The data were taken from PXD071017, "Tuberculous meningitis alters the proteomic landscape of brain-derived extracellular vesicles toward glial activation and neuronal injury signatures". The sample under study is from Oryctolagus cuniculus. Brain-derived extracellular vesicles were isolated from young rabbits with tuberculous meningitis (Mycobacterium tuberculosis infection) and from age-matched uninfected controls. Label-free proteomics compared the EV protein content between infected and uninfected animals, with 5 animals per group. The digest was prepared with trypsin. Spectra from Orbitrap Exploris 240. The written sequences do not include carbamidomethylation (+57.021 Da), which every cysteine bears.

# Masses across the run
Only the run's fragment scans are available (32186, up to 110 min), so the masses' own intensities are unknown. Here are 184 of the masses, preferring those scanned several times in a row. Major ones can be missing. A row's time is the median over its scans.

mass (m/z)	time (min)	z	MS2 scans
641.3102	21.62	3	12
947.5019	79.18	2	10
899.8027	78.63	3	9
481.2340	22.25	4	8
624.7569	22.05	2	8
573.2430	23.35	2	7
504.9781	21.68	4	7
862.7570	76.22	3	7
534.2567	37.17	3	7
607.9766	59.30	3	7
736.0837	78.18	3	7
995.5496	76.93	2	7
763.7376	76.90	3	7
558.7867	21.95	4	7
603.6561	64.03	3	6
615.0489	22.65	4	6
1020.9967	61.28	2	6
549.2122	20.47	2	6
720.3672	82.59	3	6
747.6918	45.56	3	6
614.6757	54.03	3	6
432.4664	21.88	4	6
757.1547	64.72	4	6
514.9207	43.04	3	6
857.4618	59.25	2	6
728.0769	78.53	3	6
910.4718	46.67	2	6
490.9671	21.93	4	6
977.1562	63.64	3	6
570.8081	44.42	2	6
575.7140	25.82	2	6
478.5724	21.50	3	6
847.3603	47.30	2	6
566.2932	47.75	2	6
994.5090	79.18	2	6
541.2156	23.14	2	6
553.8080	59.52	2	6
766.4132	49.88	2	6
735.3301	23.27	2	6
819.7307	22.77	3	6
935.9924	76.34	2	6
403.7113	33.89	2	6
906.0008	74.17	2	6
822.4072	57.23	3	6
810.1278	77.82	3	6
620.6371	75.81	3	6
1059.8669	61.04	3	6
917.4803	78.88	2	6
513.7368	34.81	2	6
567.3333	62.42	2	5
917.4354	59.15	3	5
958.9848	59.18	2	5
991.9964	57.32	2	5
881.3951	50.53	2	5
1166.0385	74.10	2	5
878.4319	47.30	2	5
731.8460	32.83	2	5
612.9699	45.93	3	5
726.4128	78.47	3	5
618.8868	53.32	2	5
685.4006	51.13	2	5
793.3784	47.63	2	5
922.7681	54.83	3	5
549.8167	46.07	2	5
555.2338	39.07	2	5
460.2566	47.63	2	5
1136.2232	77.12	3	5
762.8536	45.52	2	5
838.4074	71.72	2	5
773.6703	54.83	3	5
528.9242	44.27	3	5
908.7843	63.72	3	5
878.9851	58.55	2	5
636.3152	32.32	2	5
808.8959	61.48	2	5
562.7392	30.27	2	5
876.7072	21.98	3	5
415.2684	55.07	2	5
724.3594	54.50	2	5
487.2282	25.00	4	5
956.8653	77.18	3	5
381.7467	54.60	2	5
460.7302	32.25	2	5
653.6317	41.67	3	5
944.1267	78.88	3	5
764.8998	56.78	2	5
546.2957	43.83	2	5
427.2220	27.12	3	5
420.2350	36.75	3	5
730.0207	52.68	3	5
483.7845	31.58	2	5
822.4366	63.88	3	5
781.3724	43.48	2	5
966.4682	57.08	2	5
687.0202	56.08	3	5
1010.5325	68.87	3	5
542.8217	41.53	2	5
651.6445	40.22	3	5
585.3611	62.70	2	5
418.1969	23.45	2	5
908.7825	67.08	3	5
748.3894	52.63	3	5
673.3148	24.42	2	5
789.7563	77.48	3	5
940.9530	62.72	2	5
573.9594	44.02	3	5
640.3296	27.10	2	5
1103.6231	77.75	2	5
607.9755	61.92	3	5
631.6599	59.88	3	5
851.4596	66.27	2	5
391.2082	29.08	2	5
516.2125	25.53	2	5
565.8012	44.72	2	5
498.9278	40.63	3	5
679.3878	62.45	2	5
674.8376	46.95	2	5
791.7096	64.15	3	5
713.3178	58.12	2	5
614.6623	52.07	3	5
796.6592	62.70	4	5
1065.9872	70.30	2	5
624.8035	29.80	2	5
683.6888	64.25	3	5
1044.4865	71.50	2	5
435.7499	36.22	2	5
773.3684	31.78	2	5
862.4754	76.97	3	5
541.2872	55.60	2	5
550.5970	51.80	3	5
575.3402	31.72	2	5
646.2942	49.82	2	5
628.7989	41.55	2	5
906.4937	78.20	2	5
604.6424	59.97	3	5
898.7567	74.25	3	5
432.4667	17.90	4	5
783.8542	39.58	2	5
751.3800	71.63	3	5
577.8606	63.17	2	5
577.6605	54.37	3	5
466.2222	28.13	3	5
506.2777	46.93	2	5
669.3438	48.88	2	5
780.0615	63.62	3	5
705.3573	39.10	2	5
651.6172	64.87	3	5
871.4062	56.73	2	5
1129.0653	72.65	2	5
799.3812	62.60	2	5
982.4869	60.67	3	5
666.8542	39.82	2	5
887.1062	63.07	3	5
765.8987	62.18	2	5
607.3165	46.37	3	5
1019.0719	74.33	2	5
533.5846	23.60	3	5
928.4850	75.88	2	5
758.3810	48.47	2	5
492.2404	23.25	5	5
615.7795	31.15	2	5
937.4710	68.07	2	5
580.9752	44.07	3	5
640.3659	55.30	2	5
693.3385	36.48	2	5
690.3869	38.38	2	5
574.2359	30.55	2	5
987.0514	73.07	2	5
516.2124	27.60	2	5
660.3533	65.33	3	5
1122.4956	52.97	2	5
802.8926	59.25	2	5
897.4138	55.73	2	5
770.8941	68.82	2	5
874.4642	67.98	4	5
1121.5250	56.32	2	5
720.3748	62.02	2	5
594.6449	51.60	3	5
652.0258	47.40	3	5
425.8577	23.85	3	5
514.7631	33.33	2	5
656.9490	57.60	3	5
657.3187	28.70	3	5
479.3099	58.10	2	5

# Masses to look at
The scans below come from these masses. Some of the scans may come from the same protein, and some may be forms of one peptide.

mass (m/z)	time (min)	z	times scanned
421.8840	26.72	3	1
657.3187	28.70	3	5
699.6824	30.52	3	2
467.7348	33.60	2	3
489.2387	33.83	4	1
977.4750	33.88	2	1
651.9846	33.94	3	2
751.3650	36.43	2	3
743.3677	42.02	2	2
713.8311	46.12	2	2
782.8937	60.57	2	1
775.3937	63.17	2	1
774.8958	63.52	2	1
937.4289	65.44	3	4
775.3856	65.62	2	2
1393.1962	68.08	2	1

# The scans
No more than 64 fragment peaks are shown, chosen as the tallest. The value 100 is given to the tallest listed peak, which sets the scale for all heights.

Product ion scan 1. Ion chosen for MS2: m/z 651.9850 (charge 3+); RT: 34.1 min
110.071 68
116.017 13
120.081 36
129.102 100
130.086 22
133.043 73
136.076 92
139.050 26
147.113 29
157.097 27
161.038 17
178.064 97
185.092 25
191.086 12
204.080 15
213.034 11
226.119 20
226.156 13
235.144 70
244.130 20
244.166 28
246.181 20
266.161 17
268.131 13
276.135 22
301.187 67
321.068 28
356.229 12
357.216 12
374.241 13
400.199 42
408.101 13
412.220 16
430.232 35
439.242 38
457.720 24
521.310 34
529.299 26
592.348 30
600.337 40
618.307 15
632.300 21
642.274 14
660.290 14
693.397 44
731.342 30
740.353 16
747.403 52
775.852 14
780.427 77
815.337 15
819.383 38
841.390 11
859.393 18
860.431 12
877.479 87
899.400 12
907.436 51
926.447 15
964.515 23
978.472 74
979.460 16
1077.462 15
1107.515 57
Candidate: YVHKDESMSPSTAFQVK
Probability: 0.99
What each peak is: immonium H (110.071); immonium F (120.081); y1-H2O (129.102); y1-NH3 (130.086); immonium Y (136.076); y1 (147.113); a2 (235.144); y2 (246.181); y3-H2O (356.229); y3-NH3 (357.216); y3 (374.241); b3 (400.199); y8-H2O++ (430.232); y8++ (439.242); y4 (521.310); y5 (592.348); y6 (693.397); y7 (780.427); b7-H2O (841.390); b7 (859.393); y8 (877.479); y9 (964.515); b9 (1077.462)

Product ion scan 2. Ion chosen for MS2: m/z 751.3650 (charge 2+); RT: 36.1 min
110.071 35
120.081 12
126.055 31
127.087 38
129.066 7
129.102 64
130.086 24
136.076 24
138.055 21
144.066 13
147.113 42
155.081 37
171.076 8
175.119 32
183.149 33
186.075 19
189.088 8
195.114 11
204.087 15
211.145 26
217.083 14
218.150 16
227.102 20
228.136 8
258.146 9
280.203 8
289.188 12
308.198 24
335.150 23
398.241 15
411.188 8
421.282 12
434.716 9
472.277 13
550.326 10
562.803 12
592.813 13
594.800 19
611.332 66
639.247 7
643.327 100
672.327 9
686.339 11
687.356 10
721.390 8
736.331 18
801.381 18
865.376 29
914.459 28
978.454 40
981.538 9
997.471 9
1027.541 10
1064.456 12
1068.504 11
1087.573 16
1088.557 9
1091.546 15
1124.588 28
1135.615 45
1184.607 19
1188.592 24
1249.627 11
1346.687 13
Candidate: TDPPIIEGNM[Oxidation]EAAK
Probability: 0.99
What each peak is: y1-H2O (129.102); y1-NH3 (130.086); y1 (147.113); a2 (189.088); b2 (217.083); y2 (218.150); y3 (289.188); int. PPI (308.198); b4 (411.188); int. PPII (421.282); int. PPIIE (550.326); y11-CH4SO++ (562.803); y11++ (594.800); y12-CH4SO++ (611.332); y12++ (643.327); y7-CH4SO (672.327); y7 (736.331); y8 (865.376); y9-CH4SO (914.459); y9 (978.454); y10-CH4SO (1027.541); y10 (1091.546); y11 (1188.592)

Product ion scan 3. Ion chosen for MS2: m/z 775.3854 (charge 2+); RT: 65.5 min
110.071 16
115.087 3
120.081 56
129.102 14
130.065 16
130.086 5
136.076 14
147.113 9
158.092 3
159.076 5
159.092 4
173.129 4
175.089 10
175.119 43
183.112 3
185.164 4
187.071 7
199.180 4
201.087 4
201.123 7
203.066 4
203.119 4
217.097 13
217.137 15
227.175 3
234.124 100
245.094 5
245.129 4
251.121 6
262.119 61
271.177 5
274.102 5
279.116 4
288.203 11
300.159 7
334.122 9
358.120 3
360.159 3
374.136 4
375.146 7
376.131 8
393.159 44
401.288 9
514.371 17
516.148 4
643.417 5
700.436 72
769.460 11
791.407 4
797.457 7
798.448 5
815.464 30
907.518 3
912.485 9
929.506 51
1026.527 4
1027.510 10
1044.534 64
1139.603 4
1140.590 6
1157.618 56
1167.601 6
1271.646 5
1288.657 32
Candidate: NFMLDNN[Deamidated]GELLIR
Probability: 0.99
What each peak is: immonium F (120.081); y1-NH3 (158.092); int. GE-CO (159.076); y1 (175.119); int. GE (187.071); int. LL-CO (199.180); int. LL (227.175); a2 (234.124); b2-NH3 (245.094); int. FM-CO (251.121); b2 (262.119); y2-NH3 (271.177); int. FM (279.116); y2 (288.203); int. MLD (360.159); b3-H2O (375.146); b3-NH3 (376.131); b3 (393.159); y3 (401.288); y4 (514.371); y5 (643.417); y6 (700.436); y7-H2O (797.457); y7 (815.464); y8-NH3 (912.485); y8 (929.506); y9-H2O (1026.527); y9-NH3 (1027.510); y9 (1044.534); y10-H2O (1139.603); y10-NH3 (1140.590); y10 (1157.618); y11 (1288.657)

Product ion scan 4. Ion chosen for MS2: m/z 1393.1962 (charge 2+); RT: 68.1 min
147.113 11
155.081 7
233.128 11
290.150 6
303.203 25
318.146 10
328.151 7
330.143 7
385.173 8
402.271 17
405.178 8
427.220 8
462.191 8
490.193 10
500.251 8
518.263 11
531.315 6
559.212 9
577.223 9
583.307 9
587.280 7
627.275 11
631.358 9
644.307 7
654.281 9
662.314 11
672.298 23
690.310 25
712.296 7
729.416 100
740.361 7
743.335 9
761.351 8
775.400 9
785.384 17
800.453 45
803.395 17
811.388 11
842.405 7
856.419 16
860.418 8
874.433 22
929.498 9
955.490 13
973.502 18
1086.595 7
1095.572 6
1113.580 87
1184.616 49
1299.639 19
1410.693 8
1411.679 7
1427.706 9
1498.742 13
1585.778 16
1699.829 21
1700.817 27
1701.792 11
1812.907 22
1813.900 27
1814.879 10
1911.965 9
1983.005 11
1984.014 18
Candidate: GDGPYSLIAVINSAQDAPSEAPTEVGVK
Probability: 0.99
What each peak is: y1 (147.113); int. GP (155.081); y3 (303.203); int. GPY (318.146); int. PTE (328.151); int. APSE (385.173); y4 (402.271); int. GPYS (405.178); int. PTEV (427.220); b5 (490.193); y5 (531.315); b6-H2O (559.212); b6 (577.223); int. PTEVGV (583.307); a7 (662.314); b7-H2O (672.298); b7 (690.310); y7 (729.416); a8 (775.400); b8-H2O (785.384); y8 (800.453); b8 (803.395); b9-H2O (856.419); b9 (874.433); y9 (929.498); b10-H2O (955.490); b10 (973.502); b11 (1086.595); y11-H2O (1095.572); y11 (1113.580); y12 (1184.616); y13 (1299.639); y14 (1427.706); y15 (1498.742); y16 (1585.778); y17 (1699.829); y18 (1812.907); y18 isotope (1813.900); y19 (1911.965); y20 (1983.005); y20 isotope (1984.014)

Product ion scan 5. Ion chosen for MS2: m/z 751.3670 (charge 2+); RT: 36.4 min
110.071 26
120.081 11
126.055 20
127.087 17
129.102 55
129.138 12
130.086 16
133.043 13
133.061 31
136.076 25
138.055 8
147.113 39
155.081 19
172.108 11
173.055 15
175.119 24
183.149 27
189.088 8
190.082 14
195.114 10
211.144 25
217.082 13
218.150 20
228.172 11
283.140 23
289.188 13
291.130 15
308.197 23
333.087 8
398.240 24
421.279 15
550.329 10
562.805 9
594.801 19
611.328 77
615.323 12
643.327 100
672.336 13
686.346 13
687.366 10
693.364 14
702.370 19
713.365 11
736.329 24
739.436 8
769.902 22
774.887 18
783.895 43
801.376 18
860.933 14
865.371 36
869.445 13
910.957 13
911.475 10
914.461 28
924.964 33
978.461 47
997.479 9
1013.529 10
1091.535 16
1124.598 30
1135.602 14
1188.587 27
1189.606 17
Same precursor as scan 2 and at about the same time. Shared peaks include that scan's y3, y7, y8, y9, y10, y11, y11++ and y12++.
Candidate: TDPPIIEGNM[Oxidation]EAAK
Probability: 0.99
What each peak is: y1-H2O (129.102); y1-NH3 (130.086); y1 (147.113); a2 (189.088); b2 (217.082); y2 (218.150); y3 (289.188); int. PPI (308.197); int. PPII (421.279); y11-CH4SO++ (562.805); y11++ (594.801); y12-CH4SO++ (611.328); y12++ (643.327); y7-CH4SO (672.336); y7 (736.329); y8-CH4SO (801.376); y8 (865.371); y9-CH4SO (914.461); y9 (978.461); y10 (1091.535); y11-CH4SO (1124.598); y11 (1188.587)

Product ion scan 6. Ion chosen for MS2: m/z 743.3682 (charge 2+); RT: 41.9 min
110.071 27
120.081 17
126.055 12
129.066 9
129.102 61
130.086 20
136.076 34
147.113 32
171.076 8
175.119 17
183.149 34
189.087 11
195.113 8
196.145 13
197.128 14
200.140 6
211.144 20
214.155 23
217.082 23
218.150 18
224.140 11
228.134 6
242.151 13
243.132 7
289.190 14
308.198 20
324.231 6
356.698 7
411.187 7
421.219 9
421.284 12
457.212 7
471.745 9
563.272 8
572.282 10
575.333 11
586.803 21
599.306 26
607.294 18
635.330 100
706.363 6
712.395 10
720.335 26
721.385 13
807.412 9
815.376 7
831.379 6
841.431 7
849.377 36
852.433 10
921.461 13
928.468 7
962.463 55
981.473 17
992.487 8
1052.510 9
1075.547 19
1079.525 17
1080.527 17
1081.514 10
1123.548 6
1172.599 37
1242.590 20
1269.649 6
Relative to scan 2, this peptide measures about 15.99 Da lighter. The peaks in common include scan 2's b2, b4, y1, y2 and y3. Moved by the same mass: that scan's y7 to 720.335, y8 to 849.377, y9 to 962.463, y10 to 1075.547, y11 to 1172.599.
Candidate: TDPPIIEGNMEAAK
Probability: 0.99
What each peak is: y1-H2O (129.102); y1-NH3 (130.086); y1 (147.113); a2 (189.087); y2-H2O (200.140); b2 (217.082); y2 (218.150); y3 (289.190); int. PPI (308.198); int. PII (324.231); b4 (411.187); int. PPII (421.284); y11++ (586.803); y12++ (635.330); y7 (720.335); y8 (849.377); y9 (962.463); y10 (1075.547); y11 (1172.599); y12 (1269.649)
Probably mixed in: QLYSANTVGNFNR (2+), giving y1 (175.119); b2 (242.151); y5 (607.294); y6 (706.363); y7 (807.412); y8 (921.461); y9 (992.487); y10 (1079.525); y11 (1242.590)

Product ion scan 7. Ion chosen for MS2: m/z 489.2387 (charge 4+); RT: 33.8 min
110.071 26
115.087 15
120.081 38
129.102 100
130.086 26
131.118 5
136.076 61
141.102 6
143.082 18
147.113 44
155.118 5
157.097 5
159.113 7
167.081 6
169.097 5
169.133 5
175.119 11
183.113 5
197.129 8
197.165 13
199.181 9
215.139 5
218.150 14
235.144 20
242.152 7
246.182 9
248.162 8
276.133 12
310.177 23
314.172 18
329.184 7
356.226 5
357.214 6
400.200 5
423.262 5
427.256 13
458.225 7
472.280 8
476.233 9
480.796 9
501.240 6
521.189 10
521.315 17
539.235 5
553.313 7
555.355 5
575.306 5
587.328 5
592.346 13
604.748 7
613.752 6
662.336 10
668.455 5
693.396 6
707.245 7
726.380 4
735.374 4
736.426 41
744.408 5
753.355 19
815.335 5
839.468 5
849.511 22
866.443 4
The same neutral mass as scan 1, at another charge and at about the same time. Shared peaks include scan 1's b3, y1, y2, y4, y5 and y6.
Candidate: YVHKDESMSPSTAFQVK
Probability: 0.90
What each peak is: immonium H (110.071); immonium F (120.081); y1-H2O (129.102); y1-NH3 (130.086); immonium Y (136.076); y1 (147.113); a2 (235.144); y2 (246.182); y3-NH3 (357.214); b3 (400.200); y4 (521.315); b9++ (539.235); y5 (592.346); y6 (693.396)

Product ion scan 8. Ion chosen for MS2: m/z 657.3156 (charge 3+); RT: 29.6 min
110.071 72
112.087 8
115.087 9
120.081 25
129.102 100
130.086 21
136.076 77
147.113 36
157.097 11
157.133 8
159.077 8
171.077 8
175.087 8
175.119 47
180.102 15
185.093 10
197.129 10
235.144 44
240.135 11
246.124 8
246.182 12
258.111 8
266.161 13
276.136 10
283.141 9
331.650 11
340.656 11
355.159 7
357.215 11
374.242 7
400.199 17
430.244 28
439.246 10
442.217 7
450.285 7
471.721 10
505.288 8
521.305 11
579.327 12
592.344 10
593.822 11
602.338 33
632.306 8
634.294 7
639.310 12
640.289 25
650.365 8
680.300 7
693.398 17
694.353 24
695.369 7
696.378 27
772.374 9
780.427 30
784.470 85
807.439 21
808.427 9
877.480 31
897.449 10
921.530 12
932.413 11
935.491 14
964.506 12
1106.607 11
Compared with scan 1, this peptide measures about 15.99 Da heavier. Shared peaks include scan 1's y3, y4, y5, y6, y7, y8, y8++ and y9.
Candidate: YVHKDESM[Oxidation]SPSTAFQVK
Probability: 0.99
What each peak is: immonium H (110.071); immonium F (120.081); y1-H2O (129.102); y1-NH3 (130.086); immonium Y (136.076); y1 (147.113); int. SP-CO (157.097); int. SP (185.093); a2 (235.144); y2 (246.182); int. HK (266.161); int. FQ (276.136); y3-NH3 (357.215); y3 (374.242); b3 (400.199); y8-H2O++ (430.244); y8++ (439.246); y4 (521.305); y5 (592.344); int. PSTAFQ (632.306); y6 (693.398); b6 (772.374); y7 (780.427); y8 (877.480); y9 (964.506)

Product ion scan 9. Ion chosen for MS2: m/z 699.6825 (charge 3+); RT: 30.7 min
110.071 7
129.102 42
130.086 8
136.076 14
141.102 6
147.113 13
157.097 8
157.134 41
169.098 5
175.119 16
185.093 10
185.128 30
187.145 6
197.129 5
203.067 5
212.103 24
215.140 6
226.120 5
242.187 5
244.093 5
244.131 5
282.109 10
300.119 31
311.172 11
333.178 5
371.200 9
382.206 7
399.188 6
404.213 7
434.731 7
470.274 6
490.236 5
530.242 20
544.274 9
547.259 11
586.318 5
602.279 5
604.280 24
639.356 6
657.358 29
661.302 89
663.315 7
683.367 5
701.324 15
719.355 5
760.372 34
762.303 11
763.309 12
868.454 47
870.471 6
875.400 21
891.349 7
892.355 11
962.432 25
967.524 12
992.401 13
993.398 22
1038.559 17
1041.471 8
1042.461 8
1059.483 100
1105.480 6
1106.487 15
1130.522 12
Candidate: IKTDGAAPNVAPSDVGGGGGSNR
Probability: 0.99
What each peak is: int. VG-CO (129.102); int. AP-CO (141.102); int. VG (157.097); int. AP (169.098); y1 (175.119); int. PS (185.093); int. SD (203.067); int. PN (212.103); b2 (242.187); int. DGA (244.093); int. PSD-H2O (282.109); int. PSD (300.119); int. PNV (311.172); int. APNV (382.206); int. PSDV (399.188); b9++ (434.731); y5 (490.236); y12++ (530.242); y6 (547.259); b6 (586.318); y7 (604.280); b7 (657.358); y8 (661.302); y15-H2O++ (663.315); y9 (760.372); b9 (868.454); y10 (875.400); y11 (962.432); b10 (967.524); b11 (1038.559); y12-H2O (1041.471); y12-NH3 (1042.461); y12 (1059.483); y13 (1130.522)

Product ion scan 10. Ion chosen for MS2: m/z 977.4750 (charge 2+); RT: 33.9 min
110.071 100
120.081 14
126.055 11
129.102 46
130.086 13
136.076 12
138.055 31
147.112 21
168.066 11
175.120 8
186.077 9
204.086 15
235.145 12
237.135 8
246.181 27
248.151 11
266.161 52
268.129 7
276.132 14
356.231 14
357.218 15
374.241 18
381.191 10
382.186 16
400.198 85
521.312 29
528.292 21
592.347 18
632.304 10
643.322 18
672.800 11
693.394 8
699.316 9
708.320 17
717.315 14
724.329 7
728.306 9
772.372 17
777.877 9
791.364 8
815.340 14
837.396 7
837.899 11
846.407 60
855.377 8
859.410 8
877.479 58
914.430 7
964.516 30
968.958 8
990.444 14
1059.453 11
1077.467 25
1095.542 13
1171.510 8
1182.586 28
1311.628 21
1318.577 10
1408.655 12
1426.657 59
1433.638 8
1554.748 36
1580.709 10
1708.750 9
The same neutral mass as scan 1, at another charge and at about the same time. Recurring here: scan 1's y1, y2, y3, y4, y5, y6, y8 and y9.
Candidate: YVHKDESMSPSTAFQVK
Probability: 0.99
What each peak is: immonium H (110.071); immonium F (120.081); y1-H2O (129.102); y1-NH3 (130.086); immonium Y (136.076); y1 (147.112); a2 (235.145); int. VH (237.135); y2 (246.181); int. HK (266.161); int. FQ (276.132); y3-H2O (356.231); y3-NH3 (357.218); y3 (374.241); int. HKD (381.191); b3-H2O (382.186); b3 (400.198); y4 (521.312); b4 (528.292); y5 (592.347); int. PSTAFQ (632.304); b5 (643.322); b12-H2O++ (672.800); y6 (693.394); b13-H2O++ (708.320); b13++ (717.315); b6 (772.372); y14++ (777.877); y15-H2O++ (837.396); y15-NH3++ (837.899); y15++ (846.407); y8 (877.479); y9 (964.516); prec-NH3++ (968.958); b8 (990.444); b9-H2O (1059.453); b9 (1077.467); y10 (1095.542); y11 (1182.586); y12 (1311.628); y13-H2O (1408.655); y13 (1426.657); b13 (1433.638); y14 (1554.748); b14 (1580.709); b15 (1708.750)

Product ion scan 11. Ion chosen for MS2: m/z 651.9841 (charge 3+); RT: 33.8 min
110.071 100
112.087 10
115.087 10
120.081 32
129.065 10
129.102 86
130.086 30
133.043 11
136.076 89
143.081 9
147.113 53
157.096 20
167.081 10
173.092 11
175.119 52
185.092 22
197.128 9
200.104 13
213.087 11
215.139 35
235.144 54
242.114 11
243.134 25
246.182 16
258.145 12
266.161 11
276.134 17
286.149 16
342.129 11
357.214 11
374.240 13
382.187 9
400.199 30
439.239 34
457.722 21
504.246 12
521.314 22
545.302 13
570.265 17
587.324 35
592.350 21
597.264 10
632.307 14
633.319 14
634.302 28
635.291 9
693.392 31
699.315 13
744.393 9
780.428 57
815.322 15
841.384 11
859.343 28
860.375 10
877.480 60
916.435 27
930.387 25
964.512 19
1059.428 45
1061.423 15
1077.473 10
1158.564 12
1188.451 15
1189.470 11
The same precursor as scan 1 and at about the same time. The peaks in common include that scan's y3, y4, y5, y6, y7, y8, y8++ and y9.
Candidate: YVHKDESMSPSTAFQVK
Probability: 0.99
What each peak is: immonium H (110.071); immonium F (120.081); y1-H2O (129.102); y1-NH3 (130.086); immonium Y (136.076); y1 (147.113); int. SP-CO (157.096); int. SP-H2O (167.081); int. TA (173.092); int. SP (185.092); a2 (235.144); y2 (246.182); int. HK (266.161); int. FQ (276.134); y3-NH3 (357.214); y3 (374.240); b3-H2O (382.187); b3 (400.199); y8++ (439.239); int. PSTAF (504.246); y4 (521.314); y5 (592.350); int. PSTAFQ (632.307); y6 (693.392); y7 (780.428); b7-H2O (841.384); y8 (877.480); y9 (964.512); b9 (1077.473)

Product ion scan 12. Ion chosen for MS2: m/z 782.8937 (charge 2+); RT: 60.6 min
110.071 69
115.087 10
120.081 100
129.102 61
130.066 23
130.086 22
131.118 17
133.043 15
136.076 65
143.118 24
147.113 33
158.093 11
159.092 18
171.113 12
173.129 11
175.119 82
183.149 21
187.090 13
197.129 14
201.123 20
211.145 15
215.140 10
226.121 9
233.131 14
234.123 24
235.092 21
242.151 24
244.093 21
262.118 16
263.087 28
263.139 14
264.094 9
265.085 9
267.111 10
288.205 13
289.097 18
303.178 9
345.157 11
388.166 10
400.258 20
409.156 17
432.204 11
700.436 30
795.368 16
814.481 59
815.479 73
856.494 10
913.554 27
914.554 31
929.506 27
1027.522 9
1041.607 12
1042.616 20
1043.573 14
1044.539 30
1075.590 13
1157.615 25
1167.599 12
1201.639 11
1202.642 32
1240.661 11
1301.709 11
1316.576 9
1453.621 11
Against scan 3, this peptide measures about 15.02 Da heavier. The peaks in common include scan 3's b2, y1, y2 and y6.
Candidate: NFM[Oxidation]LDNNGELLIR
Probability: 0.90
Could also be: NFM[Oxidation]LNDNGELLIR (0.05)
What each peak is (best match): immonium F (120.081); y1-NH3 (158.093); y1 (175.119); a2 (234.123); b2 (262.118); y2 (288.205); b3-CH4SO (345.157); b3 (409.156); y6 (700.436); y7 (814.481)

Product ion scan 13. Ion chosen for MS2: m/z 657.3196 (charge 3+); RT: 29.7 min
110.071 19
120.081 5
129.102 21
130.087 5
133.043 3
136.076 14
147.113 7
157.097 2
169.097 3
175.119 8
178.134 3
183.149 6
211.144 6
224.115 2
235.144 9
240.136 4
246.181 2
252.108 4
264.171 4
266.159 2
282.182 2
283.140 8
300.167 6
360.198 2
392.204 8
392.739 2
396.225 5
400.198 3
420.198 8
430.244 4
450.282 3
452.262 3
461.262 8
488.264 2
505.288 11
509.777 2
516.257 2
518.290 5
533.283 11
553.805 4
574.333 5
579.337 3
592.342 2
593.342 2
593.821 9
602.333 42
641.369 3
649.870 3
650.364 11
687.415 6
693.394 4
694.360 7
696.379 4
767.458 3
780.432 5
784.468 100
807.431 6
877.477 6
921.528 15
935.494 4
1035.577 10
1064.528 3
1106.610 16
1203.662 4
Same precursor as scan 8 and at about the same time. The peaks in common include that scan's b3, y1, y2, y5, y6, y7 and y8.
Candidate: YVHKDESM[Oxidation]SPSTAFQVK
Probability: 0.90
What each peak is: immonium H (110.071); immonium F (120.081); y1-H2O (129.102); y1-NH3 (130.087); immonium Y (136.076); y1 (147.113); a2 (235.144); y2 (246.181); b3 (400.198); y5 (592.342); y6 (693.394); y7 (780.432); y8 (877.477)

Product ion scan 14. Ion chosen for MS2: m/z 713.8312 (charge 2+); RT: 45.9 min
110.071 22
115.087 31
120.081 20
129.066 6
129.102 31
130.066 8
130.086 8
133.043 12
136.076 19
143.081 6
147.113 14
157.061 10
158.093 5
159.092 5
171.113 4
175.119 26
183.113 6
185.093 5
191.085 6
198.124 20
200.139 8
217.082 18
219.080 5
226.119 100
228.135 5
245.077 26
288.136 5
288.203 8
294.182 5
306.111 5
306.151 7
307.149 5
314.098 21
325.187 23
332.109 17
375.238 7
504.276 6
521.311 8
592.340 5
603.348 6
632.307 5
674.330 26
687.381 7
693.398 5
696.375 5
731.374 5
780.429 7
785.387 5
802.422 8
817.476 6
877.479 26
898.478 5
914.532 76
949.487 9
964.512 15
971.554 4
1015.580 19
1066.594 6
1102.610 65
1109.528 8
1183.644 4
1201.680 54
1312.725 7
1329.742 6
Relative to scan 7, this peptide measures about 527.28 Da lighter. The peaks in common include that scan's y1, y4, y5 and y6.
Candidate: DESMSPSTAFQVK
Probability: 0.99
What each peak is: immonium F (120.081); y1-H2O (129.102); y1-NH3 (130.086); y1 (147.113); a2 (217.082); b2 (245.077); int. SMS (306.111); b3-H2O (314.098); b3 (332.109); y4-NH3 (504.276); y4 (521.311); y5 (592.340); int. PSTAFQ (632.307); y6 (693.398); y7 (780.429); y8 (877.479); y9 (964.512)
Probably mixed in: EWCFKPCEIR (2+), giving y1 (175.119); y2 (288.203); y5 (674.330); y6 (802.422); y7 (949.487); y8 (1109.528)

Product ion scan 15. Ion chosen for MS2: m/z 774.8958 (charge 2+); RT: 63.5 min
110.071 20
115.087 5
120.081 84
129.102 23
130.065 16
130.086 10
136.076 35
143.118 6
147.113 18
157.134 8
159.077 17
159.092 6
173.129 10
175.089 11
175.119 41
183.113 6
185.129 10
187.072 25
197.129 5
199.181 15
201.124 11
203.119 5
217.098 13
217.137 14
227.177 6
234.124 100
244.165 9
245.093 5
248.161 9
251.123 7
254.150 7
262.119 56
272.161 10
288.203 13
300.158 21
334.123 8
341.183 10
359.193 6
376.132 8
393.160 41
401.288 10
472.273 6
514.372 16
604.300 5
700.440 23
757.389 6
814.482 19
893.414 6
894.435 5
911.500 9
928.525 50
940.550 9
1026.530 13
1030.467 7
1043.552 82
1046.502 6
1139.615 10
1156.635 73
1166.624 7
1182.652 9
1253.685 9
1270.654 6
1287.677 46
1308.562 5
Relative to scan 3, this peptide measures about 0.98 Da lighter. Shared peaks include scan 3's b2, b3, y1, y2, y3, y4 and y6. Shifted by that mass: scan 3's y7 to 814.482, y8 to 928.525, y9 to 1043.552, y10 to 1156.635, y11 to 1287.677.
Candidate: NFMLDNNGELLIR
Probability: 0.99
What each peak is: immonium F (120.081); int. GE-CO (159.077); y1 (175.119); int. GE (187.072); int. LL-CO (199.181); int. LL (227.177); a2 (234.124); b2-NH3 (245.093); b2 (262.119); y2 (288.203); int. GEL (300.158); b3-NH3 (376.132); b3 (393.160); y3 (401.288); y4 (514.372); y6 (700.440); y7 (814.482); y8-NH3 (911.500); y8 (928.525); y9-NH3 (1026.530); y9 (1043.552); y10-NH3 (1139.615); y10 (1156.635); y11-NH3 (1270.654); y11 (1287.677)

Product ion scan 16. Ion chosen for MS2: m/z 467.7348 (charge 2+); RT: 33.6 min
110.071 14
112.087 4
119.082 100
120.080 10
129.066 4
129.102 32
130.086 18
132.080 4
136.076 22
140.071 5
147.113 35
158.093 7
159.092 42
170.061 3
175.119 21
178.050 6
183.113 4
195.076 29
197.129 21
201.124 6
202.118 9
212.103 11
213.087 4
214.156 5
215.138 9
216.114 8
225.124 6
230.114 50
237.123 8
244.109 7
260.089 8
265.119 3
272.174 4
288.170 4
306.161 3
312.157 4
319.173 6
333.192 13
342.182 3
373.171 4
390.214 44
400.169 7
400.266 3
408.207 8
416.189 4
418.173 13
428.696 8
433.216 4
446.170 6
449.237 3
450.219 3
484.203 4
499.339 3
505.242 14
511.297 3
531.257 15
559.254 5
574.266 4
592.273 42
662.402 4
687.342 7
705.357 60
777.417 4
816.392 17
Candidate: TQLSDGWK
Probability: 0.99
What each peak is: y1-H2O (129.102); y1-NH3 (130.086); y1 (147.113); immonium W (159.092); int. LS-H2O (183.113); int. LS (201.124); a2 (202.118); b2-H2O (212.103); b2-NH3 (213.087); int. GW-CO (216.114); b2 (230.114); int. GW (244.109); int. SDG (260.089); y2 (333.192); int. LSDG (373.171); y3 (390.214); y7-H2O++ (408.207); int. SDGW (446.170); y4 (505.242); y5-H2O (574.266); y5 (592.273); y6-H2O (687.342); y6 (705.357); y7-NH3 (816.392)

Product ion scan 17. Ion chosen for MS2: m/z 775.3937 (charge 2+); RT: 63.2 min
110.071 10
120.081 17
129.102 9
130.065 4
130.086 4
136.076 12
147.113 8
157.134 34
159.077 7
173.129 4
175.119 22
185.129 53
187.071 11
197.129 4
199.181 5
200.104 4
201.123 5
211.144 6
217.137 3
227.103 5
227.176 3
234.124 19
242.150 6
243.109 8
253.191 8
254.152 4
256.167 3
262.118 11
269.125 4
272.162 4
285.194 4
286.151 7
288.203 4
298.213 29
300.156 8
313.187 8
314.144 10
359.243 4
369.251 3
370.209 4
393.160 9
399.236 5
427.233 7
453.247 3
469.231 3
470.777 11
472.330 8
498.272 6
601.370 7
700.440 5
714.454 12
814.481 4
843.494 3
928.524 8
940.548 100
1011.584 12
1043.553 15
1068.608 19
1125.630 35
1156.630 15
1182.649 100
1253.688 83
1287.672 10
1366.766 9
Candidate: NFMLDNNGELLIR selected as M+1
Probability: 0.95
What each peak is: immonium F (120.081); y1 (175.119); a2 (234.124); b2 (262.118); y2 (288.203); b3 (393.160); y6 (700.440); y7 (814.481); y8 (928.524); y9 (1043.553); y10 (1156.630); y11 (1287.672)

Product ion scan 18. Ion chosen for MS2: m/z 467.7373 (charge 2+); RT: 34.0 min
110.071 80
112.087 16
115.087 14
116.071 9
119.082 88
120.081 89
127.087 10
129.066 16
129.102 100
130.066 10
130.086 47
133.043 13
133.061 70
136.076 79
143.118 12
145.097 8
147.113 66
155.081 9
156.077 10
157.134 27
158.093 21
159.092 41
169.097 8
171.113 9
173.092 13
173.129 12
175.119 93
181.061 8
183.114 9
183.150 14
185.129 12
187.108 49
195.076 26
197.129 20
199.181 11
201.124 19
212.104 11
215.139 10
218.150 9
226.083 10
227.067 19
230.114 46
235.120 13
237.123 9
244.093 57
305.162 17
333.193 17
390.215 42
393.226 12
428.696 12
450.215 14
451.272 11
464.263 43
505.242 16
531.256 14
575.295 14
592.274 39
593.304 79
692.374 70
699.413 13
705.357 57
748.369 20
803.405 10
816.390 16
Same precursor as scan 16 and at about the same time. Recurring here: scan 16's b2, y1, y2, y3, y4, y5 and y6.
Candidate: TQLSDGWK
Probability: 0.99
What each peak is: y1-H2O (129.102); y1-NH3 (130.086); y1 (147.113); immonium W (159.092); b2-H2O (212.104); b2 (230.114); y2 (333.193); y3 (390.215); y4 (505.242); y5 (592.274); y6 (705.357); y7-NH3 (816.390)

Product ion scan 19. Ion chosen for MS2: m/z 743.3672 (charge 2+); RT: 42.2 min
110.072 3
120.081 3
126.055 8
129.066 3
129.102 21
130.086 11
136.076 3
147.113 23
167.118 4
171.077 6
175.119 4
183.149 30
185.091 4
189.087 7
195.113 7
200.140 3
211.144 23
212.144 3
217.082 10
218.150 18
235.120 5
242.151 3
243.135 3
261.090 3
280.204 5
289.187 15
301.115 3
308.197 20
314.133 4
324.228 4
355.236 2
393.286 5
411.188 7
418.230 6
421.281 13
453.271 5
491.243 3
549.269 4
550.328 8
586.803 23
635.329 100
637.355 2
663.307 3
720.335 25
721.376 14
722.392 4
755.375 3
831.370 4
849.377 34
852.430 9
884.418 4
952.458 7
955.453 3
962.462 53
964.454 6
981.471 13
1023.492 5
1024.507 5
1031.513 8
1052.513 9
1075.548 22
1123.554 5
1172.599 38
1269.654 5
Same precursor as scan 6 and at about the same time. Shared peaks include scan 6's y7, y8, y9, y10, y11, y11++, y12 and y12++.
Candidate: TDPPIIEGNMEAAK
Probability: 0.99
What each peak is: y1-H2O (129.102); y1-NH3 (130.086); y1 (147.113); int. PP-CO (167.118); int. PI-CO (183.149); a2 (189.087); int. PP (195.113); y2-H2O (200.140); int. PI (211.144); b2 (217.082); y2 (218.150); int. IE (243.135); int. ME (261.090); y3 (289.187); int. EGN (301.115); int. PPI (308.197); b3 (314.133); int. PII (324.228); b4 (411.188); y4 (418.230); int. PPII (421.281); int. PIIE (453.271); y5 (549.269); int. PPIIE (550.328); y11++ (586.803); y12++ (635.329); b6 (637.355); y6 (663.307); y7 (720.335); y8-H2O (831.370); y8 (849.377); y9 (962.462); y10 (1075.548); y11 (1172.599); y12 (1269.654)

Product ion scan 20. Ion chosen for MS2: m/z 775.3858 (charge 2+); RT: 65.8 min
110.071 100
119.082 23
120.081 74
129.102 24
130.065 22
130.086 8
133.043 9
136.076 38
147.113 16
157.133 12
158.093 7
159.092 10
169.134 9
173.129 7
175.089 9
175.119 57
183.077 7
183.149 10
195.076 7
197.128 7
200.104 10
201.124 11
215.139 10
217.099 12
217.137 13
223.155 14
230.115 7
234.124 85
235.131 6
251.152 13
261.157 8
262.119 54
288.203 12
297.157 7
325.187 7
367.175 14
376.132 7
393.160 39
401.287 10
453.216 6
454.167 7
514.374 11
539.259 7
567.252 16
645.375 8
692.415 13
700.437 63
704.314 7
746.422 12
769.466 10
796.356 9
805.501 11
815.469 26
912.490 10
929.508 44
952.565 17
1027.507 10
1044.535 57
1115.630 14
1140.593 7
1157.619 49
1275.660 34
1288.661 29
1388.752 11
The same precursor as scan 3 and at about the same time. The peaks in common include that scan's y3, y4, y6, y7, y8, y9, y10 and y11.
Candidate: NFMLDNN[Deamidated]GELLIR
Probability: 0.99
What each peak is: immonium F (120.081); y1-NH3 (158.093); y1 (175.119); a2 (234.124); b2 (262.119); y2 (288.203); b3-NH3 (376.132); b3 (393.160); y3 (401.287); y4 (514.374); y6 (700.437); y7 (815.469); y8 (929.508); y9-NH3 (1027.507); y9 (1044.535); y10-NH3 (1140.593); y10 (1157.619); y11 (1288.661)

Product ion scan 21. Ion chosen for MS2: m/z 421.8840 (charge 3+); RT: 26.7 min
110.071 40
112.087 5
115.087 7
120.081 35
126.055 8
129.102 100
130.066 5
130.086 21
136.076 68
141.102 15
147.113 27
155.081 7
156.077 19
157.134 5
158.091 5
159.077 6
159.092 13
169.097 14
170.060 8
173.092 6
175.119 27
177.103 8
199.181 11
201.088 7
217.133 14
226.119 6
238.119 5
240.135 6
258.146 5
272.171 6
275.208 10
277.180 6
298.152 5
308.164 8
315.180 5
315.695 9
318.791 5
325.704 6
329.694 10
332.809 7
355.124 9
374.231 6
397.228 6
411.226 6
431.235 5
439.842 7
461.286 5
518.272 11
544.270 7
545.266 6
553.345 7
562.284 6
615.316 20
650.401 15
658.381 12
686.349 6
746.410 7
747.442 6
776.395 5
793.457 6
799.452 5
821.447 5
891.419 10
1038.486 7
Candidate: KPFDGEEWKK
Probability: 0.98
What each peak is: immonium F (120.081); y1-H2O (129.102); y1-NH3 (130.086); y1 (147.113); immonium W (159.092); y2 (275.208); y3 (461.286); b5 (545.266); y6 (776.395); y7 (891.419); y8 (1038.486)

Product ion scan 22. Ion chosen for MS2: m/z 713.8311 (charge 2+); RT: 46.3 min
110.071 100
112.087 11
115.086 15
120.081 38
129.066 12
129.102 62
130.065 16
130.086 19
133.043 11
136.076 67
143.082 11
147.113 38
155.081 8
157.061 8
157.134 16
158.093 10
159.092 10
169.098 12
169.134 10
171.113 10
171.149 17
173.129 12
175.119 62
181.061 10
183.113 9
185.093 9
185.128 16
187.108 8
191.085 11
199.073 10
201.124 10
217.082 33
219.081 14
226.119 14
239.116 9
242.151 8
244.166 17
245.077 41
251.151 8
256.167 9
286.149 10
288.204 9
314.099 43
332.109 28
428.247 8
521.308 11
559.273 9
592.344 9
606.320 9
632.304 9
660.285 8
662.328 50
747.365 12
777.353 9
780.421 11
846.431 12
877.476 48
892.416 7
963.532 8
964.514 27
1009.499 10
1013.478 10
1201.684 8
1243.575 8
Same precursor as scan 14 and at about the same time. The peaks in common include that scan's b2, b3, y1, y4, y5, y7, y8 and y9.
Candidate: DESMSPSTAFQVK
Probability: 0.99
What each peak is: immonium F (120.081); y1-H2O (129.102); y1-NH3 (130.086); y1 (147.113); a2 (217.082); b2 (245.077); b3-H2O (314.099); b3 (332.109); y4 (521.308); y5 (592.344); int. PSTAFQ (632.304); y7 (780.421); y8 (877.476); y9 (964.514)

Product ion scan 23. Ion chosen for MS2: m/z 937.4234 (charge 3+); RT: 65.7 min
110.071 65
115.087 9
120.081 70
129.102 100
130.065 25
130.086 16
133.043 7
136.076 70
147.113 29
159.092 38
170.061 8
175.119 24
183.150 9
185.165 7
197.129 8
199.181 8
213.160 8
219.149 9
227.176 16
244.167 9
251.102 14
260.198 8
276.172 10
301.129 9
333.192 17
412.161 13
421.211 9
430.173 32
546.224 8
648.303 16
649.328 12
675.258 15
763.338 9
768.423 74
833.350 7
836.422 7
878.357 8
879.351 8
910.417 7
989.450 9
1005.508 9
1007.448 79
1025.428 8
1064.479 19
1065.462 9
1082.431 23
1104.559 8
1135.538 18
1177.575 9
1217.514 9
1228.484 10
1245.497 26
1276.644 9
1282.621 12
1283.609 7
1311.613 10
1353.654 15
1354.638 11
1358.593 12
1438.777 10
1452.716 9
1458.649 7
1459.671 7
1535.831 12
Candidate: EYHYGNNFGYIVAFKPFDGEEWK
Probability: 0.90
What each peak is: immonium H (110.071); immonium F (120.081); y1-H2O (129.102); y1-NH3 (130.086); immonium Y (136.076); y1 (147.113); immonium W (159.092); int. IV-CO (185.165); int. IV (213.160); int. FK (276.172); int. YH (301.129); y2 (333.192); b3-H2O (412.161); b3 (430.173); int. PFDGE (546.224); y5 (648.303); int. PFDGEE (675.258); y6 (763.338); b7 (878.357); y8-H2O (989.450); y8 (1007.448); b8 (1025.428); b9 (1082.431); y9 (1135.538); b10-NH3 (1228.484); b10 (1245.497); y10 (1282.621); y11 (1353.654); b11 (1358.593); y12 (1452.716)

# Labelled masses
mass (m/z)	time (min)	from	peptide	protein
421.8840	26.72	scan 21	KPFDGEEWKK	CNTN1
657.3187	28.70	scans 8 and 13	YVHKDESM[Oxidation]SPSTAFQVK	CNTN1
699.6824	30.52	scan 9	IKTDGAAPNVAPSDVGGGGGSNR	CNTN1
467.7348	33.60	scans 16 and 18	TQLSDGWK	CNTN1
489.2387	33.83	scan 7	YVHKDESMSPSTAFQVK	CNTN1
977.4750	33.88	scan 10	YVHKDESMSPSTAFQVK	CNTN1
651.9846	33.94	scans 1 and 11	YVHKDESMSPSTAFQVK	CNTN1
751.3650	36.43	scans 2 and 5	TDPPIIEGNM[Oxidation]EAAK	CNTN1
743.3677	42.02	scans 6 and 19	TDPPIIEGNMEAAK	CNTN1
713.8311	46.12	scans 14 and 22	DESMSPSTAFQVK	CNTN1
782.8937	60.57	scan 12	NFM[Oxidation]LDNNGELLIR	CNTN1
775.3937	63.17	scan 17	NFMLDNNGELLIR selected as M+1	CNTN1
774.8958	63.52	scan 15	NFMLDNNGELLIR	CNTN1
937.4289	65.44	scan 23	EYHYGNNFGYIVAFKPFDGEEWK	CNTN1
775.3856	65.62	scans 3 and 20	NFMLDNN[Deamidated]GELLIR	CNTN1
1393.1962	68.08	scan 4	GDGPYSLIAVINSAQDAPSEAPTEVGVK	CNTN1

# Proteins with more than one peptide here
- Scans 1, 2, 3, 4, 5, 6, 7, 8, 9, 10, 11, 12, 13, 14, 15, 16, 17, 18, 19, 20, 21, 22 and 23: 9 peptides of Contactin-1 (CNTN1, G1SX46). These scans cover residues 559-571, 643-650, 654-667, 699-721, 733-756, 767-783 and 791-818 of its 1018 residues.